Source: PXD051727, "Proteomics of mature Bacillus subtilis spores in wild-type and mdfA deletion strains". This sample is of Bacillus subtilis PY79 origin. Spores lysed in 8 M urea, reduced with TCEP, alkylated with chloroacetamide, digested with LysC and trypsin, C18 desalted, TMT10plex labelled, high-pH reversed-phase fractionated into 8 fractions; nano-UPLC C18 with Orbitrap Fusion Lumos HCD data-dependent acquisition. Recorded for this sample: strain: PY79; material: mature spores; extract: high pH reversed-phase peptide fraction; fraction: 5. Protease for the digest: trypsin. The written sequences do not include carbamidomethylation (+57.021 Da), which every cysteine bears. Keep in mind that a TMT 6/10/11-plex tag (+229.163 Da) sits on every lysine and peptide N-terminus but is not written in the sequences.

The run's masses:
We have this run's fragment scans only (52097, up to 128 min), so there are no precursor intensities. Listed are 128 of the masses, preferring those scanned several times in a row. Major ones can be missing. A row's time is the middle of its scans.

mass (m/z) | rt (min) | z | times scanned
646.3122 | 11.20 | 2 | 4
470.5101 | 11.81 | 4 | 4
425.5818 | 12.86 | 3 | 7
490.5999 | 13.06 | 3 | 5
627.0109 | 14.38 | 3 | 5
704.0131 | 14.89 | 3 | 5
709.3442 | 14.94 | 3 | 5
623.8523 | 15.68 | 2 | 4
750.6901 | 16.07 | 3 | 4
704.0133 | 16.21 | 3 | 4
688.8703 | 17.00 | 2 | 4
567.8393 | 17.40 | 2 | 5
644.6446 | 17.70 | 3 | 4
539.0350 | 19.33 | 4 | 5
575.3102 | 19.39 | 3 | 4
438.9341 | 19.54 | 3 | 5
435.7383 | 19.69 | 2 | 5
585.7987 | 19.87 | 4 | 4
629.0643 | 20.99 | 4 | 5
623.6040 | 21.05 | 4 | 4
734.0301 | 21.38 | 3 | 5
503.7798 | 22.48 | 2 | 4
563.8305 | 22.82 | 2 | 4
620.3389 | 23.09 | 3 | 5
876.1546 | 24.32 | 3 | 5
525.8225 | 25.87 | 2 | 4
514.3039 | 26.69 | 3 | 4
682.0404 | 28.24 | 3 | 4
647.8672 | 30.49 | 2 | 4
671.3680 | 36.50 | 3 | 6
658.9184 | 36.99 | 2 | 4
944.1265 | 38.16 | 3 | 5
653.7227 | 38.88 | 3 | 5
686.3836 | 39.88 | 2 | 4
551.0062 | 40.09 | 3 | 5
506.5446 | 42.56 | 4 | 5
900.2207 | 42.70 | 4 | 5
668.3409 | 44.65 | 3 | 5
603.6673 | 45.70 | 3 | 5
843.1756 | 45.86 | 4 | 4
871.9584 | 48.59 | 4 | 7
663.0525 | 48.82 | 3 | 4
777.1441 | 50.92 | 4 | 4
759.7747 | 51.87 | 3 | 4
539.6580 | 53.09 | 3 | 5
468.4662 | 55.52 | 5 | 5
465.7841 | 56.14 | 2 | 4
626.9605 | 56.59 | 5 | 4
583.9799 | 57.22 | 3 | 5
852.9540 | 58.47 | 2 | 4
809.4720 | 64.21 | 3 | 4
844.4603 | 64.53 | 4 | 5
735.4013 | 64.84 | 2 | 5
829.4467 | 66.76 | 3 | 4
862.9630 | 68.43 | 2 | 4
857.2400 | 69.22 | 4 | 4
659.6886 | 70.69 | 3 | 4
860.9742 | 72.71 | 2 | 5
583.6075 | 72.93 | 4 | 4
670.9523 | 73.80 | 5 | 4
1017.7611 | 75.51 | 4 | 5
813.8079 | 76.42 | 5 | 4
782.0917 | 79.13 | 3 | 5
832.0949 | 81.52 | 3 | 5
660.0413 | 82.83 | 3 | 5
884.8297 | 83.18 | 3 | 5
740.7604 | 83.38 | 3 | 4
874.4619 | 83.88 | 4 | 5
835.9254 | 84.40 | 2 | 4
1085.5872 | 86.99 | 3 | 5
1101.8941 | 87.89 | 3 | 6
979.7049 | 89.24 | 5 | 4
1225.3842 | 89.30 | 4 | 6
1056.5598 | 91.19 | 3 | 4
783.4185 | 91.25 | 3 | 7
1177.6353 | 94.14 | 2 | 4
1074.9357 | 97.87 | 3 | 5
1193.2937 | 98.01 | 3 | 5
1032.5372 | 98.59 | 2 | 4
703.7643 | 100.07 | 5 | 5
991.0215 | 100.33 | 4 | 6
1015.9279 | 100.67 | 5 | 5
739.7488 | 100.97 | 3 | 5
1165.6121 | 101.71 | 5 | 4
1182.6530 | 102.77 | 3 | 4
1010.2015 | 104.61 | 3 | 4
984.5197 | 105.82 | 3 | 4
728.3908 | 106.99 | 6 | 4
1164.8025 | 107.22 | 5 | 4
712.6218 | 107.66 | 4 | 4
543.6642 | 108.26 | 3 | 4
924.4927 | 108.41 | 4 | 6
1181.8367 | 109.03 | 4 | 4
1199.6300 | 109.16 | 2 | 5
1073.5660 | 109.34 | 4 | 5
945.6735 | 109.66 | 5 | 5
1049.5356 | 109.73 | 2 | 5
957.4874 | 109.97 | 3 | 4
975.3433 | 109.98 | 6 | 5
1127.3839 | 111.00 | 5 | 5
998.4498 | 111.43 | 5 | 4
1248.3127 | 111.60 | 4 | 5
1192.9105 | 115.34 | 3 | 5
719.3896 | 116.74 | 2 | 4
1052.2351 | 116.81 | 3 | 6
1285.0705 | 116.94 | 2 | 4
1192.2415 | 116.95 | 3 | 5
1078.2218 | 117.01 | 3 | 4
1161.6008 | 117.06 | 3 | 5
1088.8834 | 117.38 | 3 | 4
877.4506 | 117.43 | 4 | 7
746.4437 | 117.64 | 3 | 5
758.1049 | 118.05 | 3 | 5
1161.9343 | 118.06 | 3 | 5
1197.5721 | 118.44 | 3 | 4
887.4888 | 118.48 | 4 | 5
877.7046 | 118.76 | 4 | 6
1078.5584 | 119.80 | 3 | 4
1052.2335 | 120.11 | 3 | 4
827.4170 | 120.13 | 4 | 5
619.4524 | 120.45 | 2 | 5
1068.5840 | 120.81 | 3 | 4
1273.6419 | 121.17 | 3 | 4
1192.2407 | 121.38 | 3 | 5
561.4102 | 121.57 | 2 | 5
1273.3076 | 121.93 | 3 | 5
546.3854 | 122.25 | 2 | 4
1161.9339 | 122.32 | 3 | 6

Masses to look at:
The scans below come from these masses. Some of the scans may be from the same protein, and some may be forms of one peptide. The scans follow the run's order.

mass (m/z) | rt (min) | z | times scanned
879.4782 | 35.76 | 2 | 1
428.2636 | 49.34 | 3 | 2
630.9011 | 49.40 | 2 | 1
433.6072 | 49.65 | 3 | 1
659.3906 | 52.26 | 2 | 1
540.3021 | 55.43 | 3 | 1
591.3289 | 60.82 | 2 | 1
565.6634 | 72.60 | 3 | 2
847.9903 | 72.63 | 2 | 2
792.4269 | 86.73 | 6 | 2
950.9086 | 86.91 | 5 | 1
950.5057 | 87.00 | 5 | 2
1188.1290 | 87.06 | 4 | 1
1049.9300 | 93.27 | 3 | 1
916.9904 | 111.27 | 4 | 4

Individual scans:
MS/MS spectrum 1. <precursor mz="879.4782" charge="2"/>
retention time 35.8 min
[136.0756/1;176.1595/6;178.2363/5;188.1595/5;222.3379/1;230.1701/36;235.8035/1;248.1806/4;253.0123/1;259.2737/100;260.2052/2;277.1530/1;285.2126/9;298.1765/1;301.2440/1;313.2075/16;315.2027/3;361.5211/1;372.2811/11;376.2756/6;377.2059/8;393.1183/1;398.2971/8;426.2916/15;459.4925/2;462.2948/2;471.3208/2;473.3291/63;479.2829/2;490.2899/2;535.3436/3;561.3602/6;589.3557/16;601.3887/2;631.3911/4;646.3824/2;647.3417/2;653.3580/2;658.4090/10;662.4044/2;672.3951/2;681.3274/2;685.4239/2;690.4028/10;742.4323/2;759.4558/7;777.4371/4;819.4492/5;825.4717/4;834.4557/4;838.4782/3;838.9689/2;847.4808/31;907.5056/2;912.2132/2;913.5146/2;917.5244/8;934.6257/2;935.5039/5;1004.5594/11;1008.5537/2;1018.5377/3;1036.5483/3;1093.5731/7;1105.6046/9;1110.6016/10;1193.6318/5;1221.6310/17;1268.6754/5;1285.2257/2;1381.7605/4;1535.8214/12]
What it could be: {"M[Oxidation]IYTSGTTGQPK": 0.99}
From: Surfactin synthase subunit 2 (srfAB, Q04747) (or a close relative)
Peak labels: 376.2756 y1; 473.3291 y2; 601.3887 y3; 658.4090 y4; 759.4558 y5; 917.5244 y7; 1004.5594 y8; 1105.6046 y9; 1268.6754 y10; 1381.7605 y11; 377.2059 b1; 490.2899 b2; 653.3580 b3; 742.4323 y5-NH3; 426.2916 b2-CH4SO; 589.3557 b3-CH4SO; 690.4028 b4-CH4SO; 777.4371 b5-CH4SO; 834.4557 b6-CH4SO; 935.5039 b7-CH4SO; 1036.5483 b8-CH4SO; 1093.5731 b9-CH4SO; 1221.6310 b10-CH4SO; 462.2948 a2; 847.4808 precursor-CH4SO 2+; 136.0756 imm Y; 230.1701 tag ion

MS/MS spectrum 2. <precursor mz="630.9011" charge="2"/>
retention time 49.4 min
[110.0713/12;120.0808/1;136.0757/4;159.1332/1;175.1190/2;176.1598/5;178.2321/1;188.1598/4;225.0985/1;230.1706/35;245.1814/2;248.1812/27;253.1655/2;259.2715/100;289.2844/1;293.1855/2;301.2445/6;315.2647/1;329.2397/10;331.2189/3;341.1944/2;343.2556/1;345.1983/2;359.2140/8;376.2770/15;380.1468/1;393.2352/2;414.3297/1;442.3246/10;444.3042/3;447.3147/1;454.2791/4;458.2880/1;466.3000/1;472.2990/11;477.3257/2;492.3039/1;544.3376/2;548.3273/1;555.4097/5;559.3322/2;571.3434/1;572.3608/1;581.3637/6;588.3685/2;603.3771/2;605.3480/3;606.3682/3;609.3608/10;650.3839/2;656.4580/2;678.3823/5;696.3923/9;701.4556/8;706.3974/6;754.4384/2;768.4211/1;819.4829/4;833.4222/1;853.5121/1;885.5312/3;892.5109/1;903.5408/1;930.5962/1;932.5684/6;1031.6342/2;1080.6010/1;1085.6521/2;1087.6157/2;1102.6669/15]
What it could be: {"VLLTGGDK": 0.99}
From: Surfactin synthase subunit 2 (srfAB, Q04747) (or a close relative)
Peak labels: 376.2770 y1; 548.3273 y3; 605.3480 y4; 706.3974 y5; 819.4829 y6; 932.5684 y7; 329.2397 b1; 442.3246 b2; 555.4097 b3; 656.4580 b4; 885.5312 b7; 301.2445 a1; 414.3297 a2; 230.1706 tag ion

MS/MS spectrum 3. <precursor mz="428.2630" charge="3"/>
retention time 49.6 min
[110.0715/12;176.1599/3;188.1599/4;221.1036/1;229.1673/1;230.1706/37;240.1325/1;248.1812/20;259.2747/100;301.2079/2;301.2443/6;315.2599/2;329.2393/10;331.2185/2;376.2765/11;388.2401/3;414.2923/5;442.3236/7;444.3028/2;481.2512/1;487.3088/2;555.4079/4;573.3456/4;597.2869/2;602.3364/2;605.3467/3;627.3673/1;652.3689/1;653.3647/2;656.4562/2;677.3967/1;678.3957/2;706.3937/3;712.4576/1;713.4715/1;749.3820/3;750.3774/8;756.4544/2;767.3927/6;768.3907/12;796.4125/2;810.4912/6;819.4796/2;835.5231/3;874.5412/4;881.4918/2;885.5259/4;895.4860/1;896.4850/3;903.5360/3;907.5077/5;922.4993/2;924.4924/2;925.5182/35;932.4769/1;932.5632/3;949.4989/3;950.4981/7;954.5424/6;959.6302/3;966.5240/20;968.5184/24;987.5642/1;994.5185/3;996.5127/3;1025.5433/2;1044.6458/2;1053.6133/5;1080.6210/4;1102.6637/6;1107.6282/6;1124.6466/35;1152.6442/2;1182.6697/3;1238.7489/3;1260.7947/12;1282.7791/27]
What it could be: {"VLLTGGDK with a sodium ion in place of a proton (+21.982 Da); the site is not settled": 0.40}
From: Surfactin synthase subunit 2 (srfAB, Q04747) (or a close relative), if the peptide is right
Peak labels: 376.2765 y1; 954.5424 y7; 329.2393 b1; 442.3236 b2; 555.4079 b3; 656.4562 b4; 713.4715 b5; 907.5077 b7; 301.2443 a1; 1282.7791 precursor; 230.1706 tag ion

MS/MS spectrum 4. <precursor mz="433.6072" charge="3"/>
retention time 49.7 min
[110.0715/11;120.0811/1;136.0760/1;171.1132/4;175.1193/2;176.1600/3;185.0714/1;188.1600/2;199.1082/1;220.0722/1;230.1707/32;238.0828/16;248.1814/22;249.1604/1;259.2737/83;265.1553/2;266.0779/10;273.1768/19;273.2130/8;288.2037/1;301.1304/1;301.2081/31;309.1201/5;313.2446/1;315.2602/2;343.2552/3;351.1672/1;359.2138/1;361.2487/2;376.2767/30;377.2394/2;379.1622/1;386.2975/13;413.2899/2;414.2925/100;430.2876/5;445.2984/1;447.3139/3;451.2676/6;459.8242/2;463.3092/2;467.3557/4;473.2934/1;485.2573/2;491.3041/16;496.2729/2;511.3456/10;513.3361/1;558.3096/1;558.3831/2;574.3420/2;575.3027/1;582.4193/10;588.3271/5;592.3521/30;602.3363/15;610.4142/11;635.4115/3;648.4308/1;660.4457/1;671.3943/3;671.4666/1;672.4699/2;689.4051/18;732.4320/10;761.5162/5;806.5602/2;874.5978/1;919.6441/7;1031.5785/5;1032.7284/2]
What it could be: {"ALPVPTDK": 0.99}
From: Surfactin synthase subunit 2 (srfAB, Q04747) (or a close relative)
Peak labels: 376.2767 y1; 491.3041 y2; 592.3521 y3; 689.4051 y4; 301.2081 b1; 414.2925 b2; 511.3456 b3; 610.4142 b4; 473.2934 y2-H2O; 574.3420 y3-H2O; 671.3943 y4-H2O; 273.2130 a1; 386.2975 a2; 582.4193 a4; 171.1132 internal PT-CO; 199.1082 internal PT; 230.1707 tag ion

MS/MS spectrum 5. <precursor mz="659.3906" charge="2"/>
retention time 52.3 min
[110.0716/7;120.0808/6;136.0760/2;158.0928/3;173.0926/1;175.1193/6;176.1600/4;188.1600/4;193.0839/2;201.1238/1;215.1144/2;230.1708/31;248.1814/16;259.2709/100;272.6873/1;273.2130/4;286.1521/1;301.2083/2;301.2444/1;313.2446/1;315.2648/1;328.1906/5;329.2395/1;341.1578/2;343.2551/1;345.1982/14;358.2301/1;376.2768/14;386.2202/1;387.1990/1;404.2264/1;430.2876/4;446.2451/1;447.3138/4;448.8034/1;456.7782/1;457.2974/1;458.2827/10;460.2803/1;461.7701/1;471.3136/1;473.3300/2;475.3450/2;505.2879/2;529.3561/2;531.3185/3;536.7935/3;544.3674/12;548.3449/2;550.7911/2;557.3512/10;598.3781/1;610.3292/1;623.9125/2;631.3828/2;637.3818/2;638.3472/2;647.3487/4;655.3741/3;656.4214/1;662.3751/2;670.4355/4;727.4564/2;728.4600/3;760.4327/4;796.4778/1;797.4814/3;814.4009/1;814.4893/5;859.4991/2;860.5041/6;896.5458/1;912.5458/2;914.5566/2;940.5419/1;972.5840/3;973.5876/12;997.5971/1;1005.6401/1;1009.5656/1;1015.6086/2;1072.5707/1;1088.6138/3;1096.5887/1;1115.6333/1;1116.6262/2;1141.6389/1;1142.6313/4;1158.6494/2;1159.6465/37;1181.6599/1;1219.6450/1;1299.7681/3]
What it could be: {"DIVIGSVTAGR selected as M+1": 0.99}
From: Surfactin synthase subunit 2 (srfAB, Q04747)
Peak labels: 175.1193 y1; 404.2264 y4; 647.3487 y7; 760.4327 y8; 859.4991 y9; 972.5840 y10; 345.1982 b1; 458.2827 b2; 557.3512 b3; 670.4355 b4; 727.4564 b5; 814.4893 b6; 158.0928 y1-NH3; 215.1144 y2-NH3; 286.1521 y3-NH3; 386.2202 y4-H2O; 387.1990 y4-NH3; 796.4778 b6-H2O; 430.2876 a2; 529.3561 a3; 230.1708 tag ion; 728.4600 b5 isotope; 797.4814 b6-H2O isotope; 860.5041 y9 isotope; 973.5876 y10 isotope

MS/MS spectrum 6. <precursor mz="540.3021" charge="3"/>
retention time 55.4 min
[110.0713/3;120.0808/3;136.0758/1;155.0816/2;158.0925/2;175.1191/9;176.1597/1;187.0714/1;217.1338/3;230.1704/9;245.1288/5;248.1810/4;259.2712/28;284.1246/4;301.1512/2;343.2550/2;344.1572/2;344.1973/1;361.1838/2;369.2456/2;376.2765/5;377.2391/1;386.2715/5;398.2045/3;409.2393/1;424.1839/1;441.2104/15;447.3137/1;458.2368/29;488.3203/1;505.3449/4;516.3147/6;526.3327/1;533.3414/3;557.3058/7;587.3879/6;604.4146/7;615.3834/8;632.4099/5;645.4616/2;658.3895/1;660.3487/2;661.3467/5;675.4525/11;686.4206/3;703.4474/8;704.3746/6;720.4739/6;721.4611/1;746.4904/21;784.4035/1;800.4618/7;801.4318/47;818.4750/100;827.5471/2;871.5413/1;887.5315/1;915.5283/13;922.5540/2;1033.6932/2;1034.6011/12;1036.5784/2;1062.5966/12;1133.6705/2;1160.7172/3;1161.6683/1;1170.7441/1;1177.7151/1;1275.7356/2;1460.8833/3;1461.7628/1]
What it could be: {"RFVADPFVPGER": 0.99}
From: Surfactin synthase subunit 2 (srfAB, Q04747) (or a close relative)
Peak labels: 175.1191 y1; 361.1838 y3; 458.2368 y4; 557.3058 y5; 704.3746 y6; 801.4318 y7; 386.2715 b1; 533.3414 b2; 632.4099 b3; 703.4474 b4; 818.4750 b5; 915.5283 b6; 1062.5966 b7; 1161.6683 b8; 158.0925 y1-NH3; 344.1572 y3-NH3; 441.2104 y4-NH3; 784.4035 y7-NH3; 516.3147 b2-NH3; 615.3834 b3-NH3; 686.4206 b4-NH3; 800.4618 b5-H2O; 505.3449 a2; 604.4146 a3; 675.4525 a4; 887.5315 a6; 1034.6011 a7; 1133.6705 a8; 155.0816 internal PG; 187.0714 internal AD; 217.1338 internal PF-CO; 245.1288 internal PF; 284.1246 internal ADP; 344.1973 internal PFV; 120.0808 imm F; 230.1704 tag ion

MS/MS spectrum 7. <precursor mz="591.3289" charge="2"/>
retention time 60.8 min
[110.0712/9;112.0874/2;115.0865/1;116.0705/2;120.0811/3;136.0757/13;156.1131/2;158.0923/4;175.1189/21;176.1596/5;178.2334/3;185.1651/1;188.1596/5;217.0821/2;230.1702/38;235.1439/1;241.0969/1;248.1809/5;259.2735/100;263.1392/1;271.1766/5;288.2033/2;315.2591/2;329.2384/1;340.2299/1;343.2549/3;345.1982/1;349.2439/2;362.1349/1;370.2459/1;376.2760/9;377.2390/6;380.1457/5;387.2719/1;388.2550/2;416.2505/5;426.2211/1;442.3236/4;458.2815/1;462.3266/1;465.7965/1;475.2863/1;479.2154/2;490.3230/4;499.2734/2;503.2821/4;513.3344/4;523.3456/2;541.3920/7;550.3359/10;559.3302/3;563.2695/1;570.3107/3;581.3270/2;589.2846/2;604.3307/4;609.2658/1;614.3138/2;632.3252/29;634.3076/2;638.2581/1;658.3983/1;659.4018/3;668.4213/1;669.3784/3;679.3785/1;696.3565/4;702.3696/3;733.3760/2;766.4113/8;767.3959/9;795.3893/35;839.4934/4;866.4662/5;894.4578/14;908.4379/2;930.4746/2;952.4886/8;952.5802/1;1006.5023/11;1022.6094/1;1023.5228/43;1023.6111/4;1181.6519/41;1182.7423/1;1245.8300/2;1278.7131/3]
What it could be: {"WSEYVLR": 0.99}
From: Surfactin synthase subunit 2 (srfAB, Q04747)
Peak labels: 175.1189 y1; 288.2033 y2; 387.2719 y3; 550.3359 y4; 679.3785 y5; 766.4113 y6; 416.2505 b1; 503.2821 b2; 632.3252 b3; 795.3893 b4; 894.4578 b5; 158.0923 y1-NH3; 271.1766 y2-NH3; 370.2459 y3-NH3; 614.3138 b3-H2O; 388.2550 a1; 475.2863 a2; 604.3307 a3; 767.3959 a4; 866.4662 a5; 1181.6519 precursor; 362.1349 internal SEY-H2O; 380.1457 internal SEY; 479.2154 internal SEYV; 112.0874 imm R-NH3; 136.0757 imm Y; 230.1702 tag ion

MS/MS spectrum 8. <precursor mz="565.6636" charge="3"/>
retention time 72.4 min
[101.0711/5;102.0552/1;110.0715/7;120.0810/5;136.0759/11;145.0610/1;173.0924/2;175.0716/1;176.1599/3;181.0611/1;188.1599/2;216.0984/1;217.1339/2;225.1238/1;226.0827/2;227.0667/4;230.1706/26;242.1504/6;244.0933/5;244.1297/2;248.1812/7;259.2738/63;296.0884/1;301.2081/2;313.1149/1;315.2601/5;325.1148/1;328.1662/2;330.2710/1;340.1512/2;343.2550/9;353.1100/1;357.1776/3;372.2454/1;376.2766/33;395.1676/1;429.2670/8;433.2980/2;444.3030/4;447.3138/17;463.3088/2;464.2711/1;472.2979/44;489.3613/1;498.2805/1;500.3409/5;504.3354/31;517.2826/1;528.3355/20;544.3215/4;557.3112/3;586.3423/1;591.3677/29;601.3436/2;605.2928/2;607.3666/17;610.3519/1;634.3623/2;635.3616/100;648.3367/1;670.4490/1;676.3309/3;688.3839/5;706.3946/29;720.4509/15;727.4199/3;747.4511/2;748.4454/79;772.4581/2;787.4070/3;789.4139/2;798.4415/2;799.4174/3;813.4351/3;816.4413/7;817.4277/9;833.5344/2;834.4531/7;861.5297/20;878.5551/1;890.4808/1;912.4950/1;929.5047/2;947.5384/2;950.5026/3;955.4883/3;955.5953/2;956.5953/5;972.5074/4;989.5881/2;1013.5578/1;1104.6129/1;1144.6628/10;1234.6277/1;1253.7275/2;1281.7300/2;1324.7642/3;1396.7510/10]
What it could be: {"IEYILQDSGAK": 0.99}
From: Surfactin synthase subunit 2 (srfAB, Q04747) (or a close relative)
Peak labels: 376.2766 y1; 447.3138 y2; 504.3354 y3; 591.3677 y4; 706.3946 y5; 834.4531 y6; 947.5384 y7; 343.2550 b1; 472.2979 b2; 635.3616 b3; 748.4454 b4; 861.5297 b5; 989.5881 b6; 1104.6129 b7; 688.3839 y5-H2O; 816.4413 y6-H2O; 817.4277 y6-NH3; 315.2601 a1; 444.3030 a2; 607.3666 a3; 720.4509 a4; 833.5344 a5; 145.0610 internal SG; 216.0984 internal SGA; 242.1504 internal LQ; 244.0933 internal QD; 357.1776 internal LQD; 101.0711 imm Q; 102.0552 imm E; 136.0759 imm Y; 230.1706 tag ion

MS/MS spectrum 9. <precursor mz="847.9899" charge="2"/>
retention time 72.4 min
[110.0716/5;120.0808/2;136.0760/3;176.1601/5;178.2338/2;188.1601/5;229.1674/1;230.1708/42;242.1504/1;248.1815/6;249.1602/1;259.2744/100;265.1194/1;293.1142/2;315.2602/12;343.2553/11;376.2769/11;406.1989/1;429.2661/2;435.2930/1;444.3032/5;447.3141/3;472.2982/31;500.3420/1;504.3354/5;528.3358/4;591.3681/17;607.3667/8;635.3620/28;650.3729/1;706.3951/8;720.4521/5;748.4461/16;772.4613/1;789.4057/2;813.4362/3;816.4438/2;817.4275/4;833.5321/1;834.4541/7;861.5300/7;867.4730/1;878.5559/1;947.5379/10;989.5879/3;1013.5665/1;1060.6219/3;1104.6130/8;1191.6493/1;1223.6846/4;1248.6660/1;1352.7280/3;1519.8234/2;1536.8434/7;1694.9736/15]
The same neutral mass as scan 8, at another charge and at about the same time. Recurring here: scan 8's b7, y1, y2, y3, y4, y5, y6 and y7.
What it could be: {"IEYILQDSGAK": 0.99}
From: Surfactin synthase subunit 2 (srfAB, Q04747) (or a close relative)
Peak labels: 376.2769 y1; 447.3141 y2; 504.3354 y3; 591.3681 y4; 706.3951 y5; 834.4541 y6; 947.5379 y7; 1060.6219 y8; 1223.6846 y9; 1352.7280 y10; 343.2553 b1; 472.2982 b2; 635.3620 b3; 748.4461 b4; 861.5300 b5; 989.5879 b6; 1104.6130 b7; 1191.6493 b8; 1248.6660 b9; 816.4438 y6-H2O; 817.4275 y6-NH3; 315.2602 a1; 444.3032 a2; 607.3667 a3; 720.4521 a4; 833.5321 a5; 1694.9736 precursor; 242.1504 internal LQ; 265.1194 internal EY-CO; 293.1142 internal EY; 406.1989 internal EYI; 136.0760 imm Y; 230.1708 tag ion

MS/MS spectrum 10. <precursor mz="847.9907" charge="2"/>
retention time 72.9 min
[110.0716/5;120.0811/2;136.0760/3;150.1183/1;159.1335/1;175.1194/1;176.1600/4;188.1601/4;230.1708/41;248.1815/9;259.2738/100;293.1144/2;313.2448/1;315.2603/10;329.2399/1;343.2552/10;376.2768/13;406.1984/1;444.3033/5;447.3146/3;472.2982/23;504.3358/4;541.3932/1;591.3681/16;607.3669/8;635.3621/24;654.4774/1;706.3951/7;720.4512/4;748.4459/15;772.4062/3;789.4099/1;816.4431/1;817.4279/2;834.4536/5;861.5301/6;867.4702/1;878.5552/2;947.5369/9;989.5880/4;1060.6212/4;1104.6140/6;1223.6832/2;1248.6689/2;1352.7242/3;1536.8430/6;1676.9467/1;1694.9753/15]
Same precursor as scan 9. Recurring here: that scan's y3, y4, y5, y6, y7, y8, y9 and y10.
What it could be: {"IEYILQDSGAK": 0.99}
From: Surfactin synthase subunit 2 (srfAB, Q04747) (or a close relative)
Peak labels: 376.2768 y1; 447.3146 y2; 504.3358 y3; 591.3681 y4; 706.3951 y5; 834.4536 y6; 947.5369 y7; 1060.6212 y8; 1223.6832 y9; 1352.7242 y10; 343.2552 b1; 472.2982 b2; 635.3621 b3; 748.4459 b4; 861.5301 b5; 989.5880 b6; 1104.6140 b7; 1248.6689 b9; 816.4431 y6-H2O; 817.4279 y6-NH3; 315.2603 a1; 444.3033 a2; 607.3669 a3; 720.4512 a4; 1694.9753 precursor; 293.1144 internal EY; 406.1984 internal EYI; 136.0760 imm Y; 230.1708 tag ion

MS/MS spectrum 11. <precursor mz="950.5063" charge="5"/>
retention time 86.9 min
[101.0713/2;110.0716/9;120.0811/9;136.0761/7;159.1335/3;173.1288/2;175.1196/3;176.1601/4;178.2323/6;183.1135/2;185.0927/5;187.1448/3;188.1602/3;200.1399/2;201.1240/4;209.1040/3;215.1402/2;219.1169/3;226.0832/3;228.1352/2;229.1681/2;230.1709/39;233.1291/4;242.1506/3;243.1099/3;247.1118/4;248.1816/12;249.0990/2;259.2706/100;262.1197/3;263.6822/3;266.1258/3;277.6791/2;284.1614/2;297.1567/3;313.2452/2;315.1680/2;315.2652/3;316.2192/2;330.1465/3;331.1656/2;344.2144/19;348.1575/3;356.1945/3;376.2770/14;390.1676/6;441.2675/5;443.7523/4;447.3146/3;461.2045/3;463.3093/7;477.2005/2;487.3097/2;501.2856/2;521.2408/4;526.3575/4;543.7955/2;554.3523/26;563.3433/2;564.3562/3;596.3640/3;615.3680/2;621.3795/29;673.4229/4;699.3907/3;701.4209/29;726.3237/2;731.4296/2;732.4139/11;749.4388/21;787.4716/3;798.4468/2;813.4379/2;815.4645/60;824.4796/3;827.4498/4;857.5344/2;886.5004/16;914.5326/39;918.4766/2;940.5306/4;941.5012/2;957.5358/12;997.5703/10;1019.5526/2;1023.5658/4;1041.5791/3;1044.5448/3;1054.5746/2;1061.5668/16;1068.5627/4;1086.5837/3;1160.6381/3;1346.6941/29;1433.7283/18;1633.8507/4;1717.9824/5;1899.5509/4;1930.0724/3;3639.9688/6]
What it could be: {"NPLFNVM[Oxidation]VTTENPDKEQLTLQNLSISPYEAHQGTSK selected as M+1": 0.90}
From: Surfactin synthase subunit 2 (srfAB, Q04747)
Peak labels: 376.2770 y1; 463.3093 y2; 564.3562 y3; 621.3795 y4; 749.4388 y5; 886.5004 y6; 443.7523 y6 2+; 957.5358 y7; 1086.5837 y8; 543.7955 y8 2+; 1346.6941 y10; 1433.7283 y11; 1633.8507 y13; 344.2144 b1; 441.2675 b2; 554.3523 b3; 701.4209 b4; 815.4645 b5; 914.5326 b6; 1061.5668 b7; 1160.6381 b8; 731.4296 y5-H2O; 732.4139 y5-NH3; 1068.5627 y8-H2O; 997.5703 b7-CH4SO; 1044.5448 b7-NH3; 316.2192 a1; 526.3575 a3; 673.4229 a4; 787.4716 a5; 173.1288 internal VT-CO; 183.1135 internal VT-H2O; 185.0927 internal SP; 187.1448 internal LT-CO; 200.1399 internal NL-CO; 201.1240 internal VT; 209.1040 internal AH; 215.1402 internal LT; 219.1169 internal VM[Oxidation]-CO; 228.1352 internal NL; 242.1506 internal QL; 243.1099 internal QN; 247.1118 internal VM[Oxidation]; 262.1197 internal FN; 266.1258 internal HQ; 297.1567 internal NLS-H2O; 315.1680 internal NLS; 330.1465 internal M[Oxidation]VT-H2O; 348.1575 internal M[Oxidation]VT; 356.1945 internal LQN; 390.1676 internal PYE; 461.2045 internal PYEA; 477.2005 internal SPYE; 487.3097 internal KE; 615.3680 internal KEQ; 699.3907 internal PDKE; 726.3237 internal PYEAHQ; 827.4498 internal PDKEQ; 940.5306 internal PDKEQL; 101.0713 imm Q; 110.0716 imm H; 120.0811 imm F; 136.0761 imm Y; 230.1709 tag ion

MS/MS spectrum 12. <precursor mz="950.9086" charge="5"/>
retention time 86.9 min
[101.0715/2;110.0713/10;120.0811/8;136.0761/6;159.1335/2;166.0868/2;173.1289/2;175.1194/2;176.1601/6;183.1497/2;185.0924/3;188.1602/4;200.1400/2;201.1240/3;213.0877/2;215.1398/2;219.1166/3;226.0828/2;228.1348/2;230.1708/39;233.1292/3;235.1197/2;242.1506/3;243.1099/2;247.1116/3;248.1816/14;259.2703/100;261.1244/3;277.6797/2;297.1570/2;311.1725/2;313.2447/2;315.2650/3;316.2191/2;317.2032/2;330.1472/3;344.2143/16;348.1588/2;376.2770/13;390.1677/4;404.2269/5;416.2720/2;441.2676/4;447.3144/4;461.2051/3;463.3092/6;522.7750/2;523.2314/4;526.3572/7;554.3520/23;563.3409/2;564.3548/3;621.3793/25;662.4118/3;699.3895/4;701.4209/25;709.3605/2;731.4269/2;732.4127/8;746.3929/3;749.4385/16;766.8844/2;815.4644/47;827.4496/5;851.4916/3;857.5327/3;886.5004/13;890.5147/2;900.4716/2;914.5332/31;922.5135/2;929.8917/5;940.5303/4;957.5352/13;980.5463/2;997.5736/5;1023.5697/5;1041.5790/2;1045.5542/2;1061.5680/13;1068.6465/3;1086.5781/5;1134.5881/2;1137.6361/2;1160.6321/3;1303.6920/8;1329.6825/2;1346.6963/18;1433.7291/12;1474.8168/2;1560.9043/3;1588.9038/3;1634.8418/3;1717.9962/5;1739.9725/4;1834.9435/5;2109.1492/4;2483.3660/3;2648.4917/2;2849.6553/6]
What it could be: {"NPLFNVM[Oxidation]VTTENPDKEQLTLQNLSISPYEAHQGTSK selected as M+3": 0.85}
From: Surfactin synthase subunit 2 (srfAB, Q04747)
Peak labels: 376.2770 y1; 463.3092 y2; 564.3548 y3; 621.3793 y4; 749.4385 y5; 886.5004 y6; 957.5352 y7; 1086.5781 y8; 1346.6963 y10; 1433.7291 y11; 344.2143 b1; 441.2676 b2; 554.3520 b3; 701.4209 b4; 815.4644 b5; 914.5332 b6; 1061.5680 b7; 1160.6321 b8; 731.4269 y5-H2O; 732.4127 y5-NH3; 997.5736 b7-CH4SO; 316.2191 a1; 526.3572 a3; 173.1289 internal VT-CO; 185.0924 internal SP; 200.1400 internal NL-CO; 201.1240 internal VT; 213.0877 internal PD; 215.1398 internal LT; 219.1166 internal VM[Oxidation]-CO; 228.1348 internal NL; 233.1292 internal PY-CO; 242.1506 internal QL; 243.1099 internal QN; 247.1116 internal VM[Oxidation]; 261.1244 internal PY; 330.1472 internal M[Oxidation]VT-H2O; 348.1588 internal M[Oxidation]VT; 390.1677 internal PYE; 461.2051 internal PYEA; 699.3895 internal PDKE; 827.4496 internal PDKEQ; 940.5303 internal PDKEQL; 101.0715 imm Q; 110.0713 imm H; 120.0811 imm F; 136.0761 imm Y; 230.1708 tag ion

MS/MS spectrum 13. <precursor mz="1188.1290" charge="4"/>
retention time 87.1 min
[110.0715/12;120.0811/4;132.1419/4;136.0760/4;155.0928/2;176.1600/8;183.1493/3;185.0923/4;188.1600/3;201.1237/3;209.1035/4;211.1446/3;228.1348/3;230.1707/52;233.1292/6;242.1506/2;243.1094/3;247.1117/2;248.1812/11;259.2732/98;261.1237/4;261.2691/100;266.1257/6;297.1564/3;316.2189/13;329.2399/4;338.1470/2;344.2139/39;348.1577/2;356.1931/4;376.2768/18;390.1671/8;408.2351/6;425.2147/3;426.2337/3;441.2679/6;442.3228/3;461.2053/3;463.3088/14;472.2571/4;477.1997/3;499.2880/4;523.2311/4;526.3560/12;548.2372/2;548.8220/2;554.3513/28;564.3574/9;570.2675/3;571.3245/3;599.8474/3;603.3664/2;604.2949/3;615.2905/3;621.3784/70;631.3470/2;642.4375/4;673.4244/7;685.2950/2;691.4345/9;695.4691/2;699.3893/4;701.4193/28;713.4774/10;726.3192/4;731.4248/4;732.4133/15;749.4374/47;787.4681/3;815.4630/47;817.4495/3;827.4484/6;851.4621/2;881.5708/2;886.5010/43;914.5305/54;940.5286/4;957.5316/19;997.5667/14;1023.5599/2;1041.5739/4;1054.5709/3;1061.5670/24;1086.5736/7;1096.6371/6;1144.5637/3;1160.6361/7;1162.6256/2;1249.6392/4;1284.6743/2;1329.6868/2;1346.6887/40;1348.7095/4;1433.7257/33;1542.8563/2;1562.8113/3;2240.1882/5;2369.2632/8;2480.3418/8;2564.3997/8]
What it could be: {"NPLFNVM[Oxidation]VTTENPDKEQLTLQNLSISPYEAHQGTSK selected as M+2": 0.85, "NPLFNVM[Oxidation]VTTEN[Deamidated]PDKEQLTLQNLSISPYEAHQGTSK selected as M+1": 0.05, "NPLFNVM[Oxidation]VTTENPDKEQLTLQN[Deamidated]LSISPYEAHQGTSK selected as M+1": 0.05}
The 1 Da shift has two readings: isotope or deamidation.
From: Surfactin synthase subunit 2 (srfAB, Q04747)
Peak labels, assuming the first: 376.2768 y1; 463.3088 y2; 564.3574 y3; 621.3784 y4; 749.4374 y5; 886.5010 y6; 957.5316 y7; 1086.5736 y8; 1249.6392 y9; 1346.6887 y10; 1433.7257 y11; 344.2139 b1; 441.2679 b2; 554.3513 b3; 701.4193 b4; 815.4630 b5; 914.5305 b6; 1061.5670 b7; 1160.6361 b8; 603.3664 y4-H2O; 731.4248 y5-H2O; 732.4133 y5-NH3; 997.5667 b7-CH4SO; 1096.6371 b8-CH4SO; 2240.1882 b16-CH4SO; 316.2189 a1; 526.3560 a3; 673.4244 a4; 787.4681 a5; 183.1493 internal PL-CO; 185.0923 internal SP; 201.1237 internal VT; 209.1035 internal AH; 211.1446 internal PL; 228.1348 internal NL; 233.1292 internal PY-CO; 242.1506 internal QL; 243.1094 internal QN; 247.1117 internal VM[Oxidation]; 261.1237 internal PY; 266.1257 internal HQ; 338.1470 internal EAH; 348.1577 internal M[Oxidation]VT; 356.1931 internal LQN; 390.1671 internal PYE; 461.2053 internal PYEA; 472.2571 internal PLFN; 477.1997 internal SPYE; 571.3245 internal PLFNV; 699.3893 internal PDKE; 726.3192 internal PYEAHQ; 827.4484 internal PDKEQ; 940.5286 internal PDKEQL; 110.0715 imm H; 120.0811 imm F; 136.0760 imm Y; 230.1707 tag ion

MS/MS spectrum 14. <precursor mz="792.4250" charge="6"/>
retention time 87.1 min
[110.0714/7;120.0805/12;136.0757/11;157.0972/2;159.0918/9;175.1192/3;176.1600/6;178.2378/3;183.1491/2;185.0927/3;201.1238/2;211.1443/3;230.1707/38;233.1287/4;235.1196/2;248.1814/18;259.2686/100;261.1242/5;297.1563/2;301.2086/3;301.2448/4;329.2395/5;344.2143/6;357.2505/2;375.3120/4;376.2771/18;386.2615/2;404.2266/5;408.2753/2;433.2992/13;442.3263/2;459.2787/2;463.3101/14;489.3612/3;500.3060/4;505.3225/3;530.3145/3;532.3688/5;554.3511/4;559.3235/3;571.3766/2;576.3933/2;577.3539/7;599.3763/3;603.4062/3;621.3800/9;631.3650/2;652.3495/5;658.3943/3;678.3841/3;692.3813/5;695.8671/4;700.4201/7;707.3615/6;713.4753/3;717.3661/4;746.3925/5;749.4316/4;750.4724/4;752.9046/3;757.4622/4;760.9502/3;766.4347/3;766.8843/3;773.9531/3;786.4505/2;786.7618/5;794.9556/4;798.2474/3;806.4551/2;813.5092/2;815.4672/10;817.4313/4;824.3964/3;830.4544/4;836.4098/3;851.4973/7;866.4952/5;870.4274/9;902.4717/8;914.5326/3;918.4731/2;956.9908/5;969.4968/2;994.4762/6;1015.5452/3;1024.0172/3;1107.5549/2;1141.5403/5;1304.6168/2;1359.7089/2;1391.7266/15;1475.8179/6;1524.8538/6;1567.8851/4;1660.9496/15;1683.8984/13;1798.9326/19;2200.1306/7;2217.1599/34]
What it could be: {"NPLFNVM[Oxidation]VTTENPDKEQLTLQNLSISPYEAHQGTSK selected as M+2": 0.75}
From: Surfactin synthase subunit 2 (srfAB, Q04747), if the peptide is right
Peak labels: 376.2771 y1; 463.3101 y2; 621.3800 y4; 749.4316 y5; 717.3661 y11 2+; 817.4313 y13 2+; 344.2143 b1; 554.3511 b3; 815.4672 b5; 914.5326 b6; 110.0714 imm H; 120.0805 imm F; 136.0757 imm Y; 230.1707 tag ion

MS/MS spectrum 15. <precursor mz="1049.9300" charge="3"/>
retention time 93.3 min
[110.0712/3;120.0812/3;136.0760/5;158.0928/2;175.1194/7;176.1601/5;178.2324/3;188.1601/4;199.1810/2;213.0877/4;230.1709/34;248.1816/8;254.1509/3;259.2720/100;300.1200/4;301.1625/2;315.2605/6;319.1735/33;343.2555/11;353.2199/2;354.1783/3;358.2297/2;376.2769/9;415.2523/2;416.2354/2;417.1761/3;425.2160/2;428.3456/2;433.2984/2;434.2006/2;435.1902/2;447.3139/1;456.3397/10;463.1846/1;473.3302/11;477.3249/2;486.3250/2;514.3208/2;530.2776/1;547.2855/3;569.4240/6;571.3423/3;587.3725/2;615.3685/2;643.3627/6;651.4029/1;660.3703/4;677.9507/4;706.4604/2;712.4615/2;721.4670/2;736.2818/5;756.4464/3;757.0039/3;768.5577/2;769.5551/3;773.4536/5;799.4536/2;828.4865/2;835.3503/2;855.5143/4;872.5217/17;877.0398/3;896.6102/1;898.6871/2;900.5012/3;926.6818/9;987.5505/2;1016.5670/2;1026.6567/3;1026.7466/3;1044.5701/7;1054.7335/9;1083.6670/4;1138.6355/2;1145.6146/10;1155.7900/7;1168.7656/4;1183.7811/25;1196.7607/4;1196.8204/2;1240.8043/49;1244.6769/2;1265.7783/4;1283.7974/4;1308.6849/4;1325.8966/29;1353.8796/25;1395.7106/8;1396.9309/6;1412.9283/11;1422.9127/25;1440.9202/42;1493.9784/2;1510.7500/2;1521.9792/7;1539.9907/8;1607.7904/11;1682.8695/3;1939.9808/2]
What it could be: {"LLLKQEGISVPDSYTGDVILLDGSR selected as M+1": 0.99}
From: Surfactin synthase subunit 2 (srfAB, Q04747) (or a close relative)
Peak labels: 175.1194 y1; 319.1735 y3; 434.2006 y4; 547.2855 y5; 660.3703 y6; 773.4536 y7; 872.5217 y8; 987.5505 y9; 1044.5701 y10; 1145.6146 y11; 1308.6849 y12; 1395.7106 y13; 1510.7500 y14; 1607.7904 y15; 343.2555 b1; 456.3397 b2; 569.4240 b3; 926.6818 b4; 1054.7335 b5; 1183.7811 b6; 1240.8043 b7; 1353.8796 b8; 1440.9202 b9; 1539.9907 b10; 158.0928 y1-NH3; 301.1625 y3-H2O; 417.1761 y4-NH3; 1422.9127 b9-H2O; 1521.9792 b10-H2O; 315.2605 a1; 428.3456 a2; 898.6871 a4; 1026.7466 a5; 1155.7900 a6; 1325.8966 a8; 1412.9283 a9; 213.0877 internal PD; 300.1200 internal PDS; 463.1846 internal PDSY; 486.3250 internal KQ; 615.3685 internal KQE; 136.0760 imm Y; 230.1709 tag ion

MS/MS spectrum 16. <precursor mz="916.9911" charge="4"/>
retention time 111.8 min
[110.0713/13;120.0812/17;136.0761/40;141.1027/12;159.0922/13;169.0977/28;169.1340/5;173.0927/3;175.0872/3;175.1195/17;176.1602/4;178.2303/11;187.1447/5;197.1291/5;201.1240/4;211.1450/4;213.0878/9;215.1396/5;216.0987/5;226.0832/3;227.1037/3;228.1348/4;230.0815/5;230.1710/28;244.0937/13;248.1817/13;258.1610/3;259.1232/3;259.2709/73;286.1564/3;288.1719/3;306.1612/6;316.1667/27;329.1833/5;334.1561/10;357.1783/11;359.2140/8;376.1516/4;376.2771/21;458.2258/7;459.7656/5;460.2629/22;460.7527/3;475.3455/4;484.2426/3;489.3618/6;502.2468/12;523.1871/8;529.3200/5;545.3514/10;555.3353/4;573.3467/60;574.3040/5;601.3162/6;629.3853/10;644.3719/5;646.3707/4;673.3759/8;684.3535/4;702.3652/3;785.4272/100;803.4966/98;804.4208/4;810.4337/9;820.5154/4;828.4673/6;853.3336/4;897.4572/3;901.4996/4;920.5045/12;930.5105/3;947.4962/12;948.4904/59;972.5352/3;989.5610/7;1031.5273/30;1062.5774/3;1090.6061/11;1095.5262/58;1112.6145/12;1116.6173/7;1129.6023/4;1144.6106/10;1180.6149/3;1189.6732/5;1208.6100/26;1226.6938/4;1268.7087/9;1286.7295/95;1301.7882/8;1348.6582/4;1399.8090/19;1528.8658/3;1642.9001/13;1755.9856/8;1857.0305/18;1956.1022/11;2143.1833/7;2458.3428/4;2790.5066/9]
What it could be: {"ETLPDYM[Oxidation]IPAFWVTLNELPVTAN[Deamidated]GKVDR": 0.99}
From: Surfactin synthase subunit 2 (srfAB, Q04747) (or a close relative)
Peak labels: 175.1195 y1; 803.4966 y5; 459.7656 y6 2+; 989.5610 y7; 1090.6061 y8; 1189.6732 y9; 1286.7295 y10; 1399.8090 y11; 1528.8658 y12; 1642.9001 y13; 1755.9856 y14; 1857.0305 y15; 1956.1022 y16; 359.2140 b1; 460.2629 b2; 573.3467 b3; 785.4272 b5; 948.4904 b6; 1095.5262 b7; 1208.6100 b8; 901.4996 y6-NH3; 972.5352 y7-NH3; 1268.7087 y10-H2O; 920.5045 y15-NH3 2+; 555.3353 b3-H2O; 1031.5273 b7-CH4SO; 1144.6106 b8-CH4SO; 545.3514 a3; 1180.6149 a8; 141.1027 internal PA-CO; 169.0977 internal PA; 169.1340 internal PV-CO; 173.0927 internal TA; 187.1447 internal TL-CO; 197.1291 internal PV; 201.1240 internal VT; 211.1450 internal LP; 213.0878 internal PD; 215.1396 internal TL; 216.0987 internal NE-CO; 226.0832 internal NE-H2O; 228.1348 internal LN; 244.0937 internal NE; 258.1610 internal WV-CO; 286.1564 internal WV; 306.1612 internal FW-CO; 316.1667 internal PAF; 329.1833 internal TLN; 334.1561 internal FW; 357.1783 internal LNE; 376.1516 internal PDY; 458.2258 internal TLNE; 484.2426 internal PVTAN[Deamidated]; 502.2468 internal PAFW; 523.1871 internal PDYM[Oxidation]; 601.3162 internal PAFWV; 629.3853 internal N[Deamidated]GKV; 702.3652 internal PAFWVT; 120.0812 imm F; 136.0761 imm Y; 159.0922 imm W; 230.1710 tag ion

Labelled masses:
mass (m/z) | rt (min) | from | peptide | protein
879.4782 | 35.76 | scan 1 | M[Oxidation]IYTSGTTGQPK | srfAB (or a close relative)
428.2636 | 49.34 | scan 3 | VLLTGGDK, carrying a sodium ion in place of a proton (+21.982 Da) at an undetermined site (only a guess) | srfAB (or a close relative), if the peptide is right
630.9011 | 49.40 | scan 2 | VLLTGGDK | srfAB (or a close relative)
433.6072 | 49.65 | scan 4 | ALPVPTDK | srfAB (or a close relative)
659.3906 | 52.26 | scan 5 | DIVIGSVTAGR selected as M+1 | srfAB
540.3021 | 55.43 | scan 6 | RFVADPFVPGER | srfAB (or a close relative)
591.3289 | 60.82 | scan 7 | WSEYVLR | srfAB
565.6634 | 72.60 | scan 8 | IEYILQDSGAK | srfAB (or a close relative)
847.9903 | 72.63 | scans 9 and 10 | IEYILQDSGAK | srfAB (or a close relative)
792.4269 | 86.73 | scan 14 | NPLFNVM[Oxidation]VTTENPDKEQLTLQNLSISPYEAHQGTSK selected as M+2 (uncertain) | srfAB, if the peptide is right
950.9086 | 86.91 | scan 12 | NPLFNVM[Oxidation]VTTENPDKEQLTLQNLSISPYEAHQGTSK selected as M+3 | srfAB
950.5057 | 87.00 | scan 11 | NPLFNVM[Oxidation]VTTENPDKEQLTLQNLSISPYEAHQGTSK selected as M+1 | srfAB
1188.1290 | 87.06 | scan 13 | NPLFNVM[Oxidation]VTTENPDKEQLTLQNLSISPYEAHQGTSK selected as M+2 | srfAB
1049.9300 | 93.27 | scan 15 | LLLKQEGISVPDSYTGDVILLDGSR selected as M+1 | srfAB (or a close relative)
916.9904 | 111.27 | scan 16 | ETLPDYM[Oxidation]IPAFWVTLNELPVTAN[Deamidated]GKVDR | srfAB (or a close relative)

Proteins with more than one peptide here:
- Scans 1, 2, 4, 5, 6, 7, 8, 9, 10, 11, 12, 13, 15 and 16: 10 peptides of Surfactin synthase subunit 2 (srfAB, Q04747). These scans cover residues 2349-2359, 2425-2460, 2493-2499, 2534-2541, 2630-2665, 2692-2703, 2802-2809, 2895-2906 and 2990-3017 of its 3583 residues. 7 of the peptides could also come from a close relative. Scans 3 and 14 may belong here too.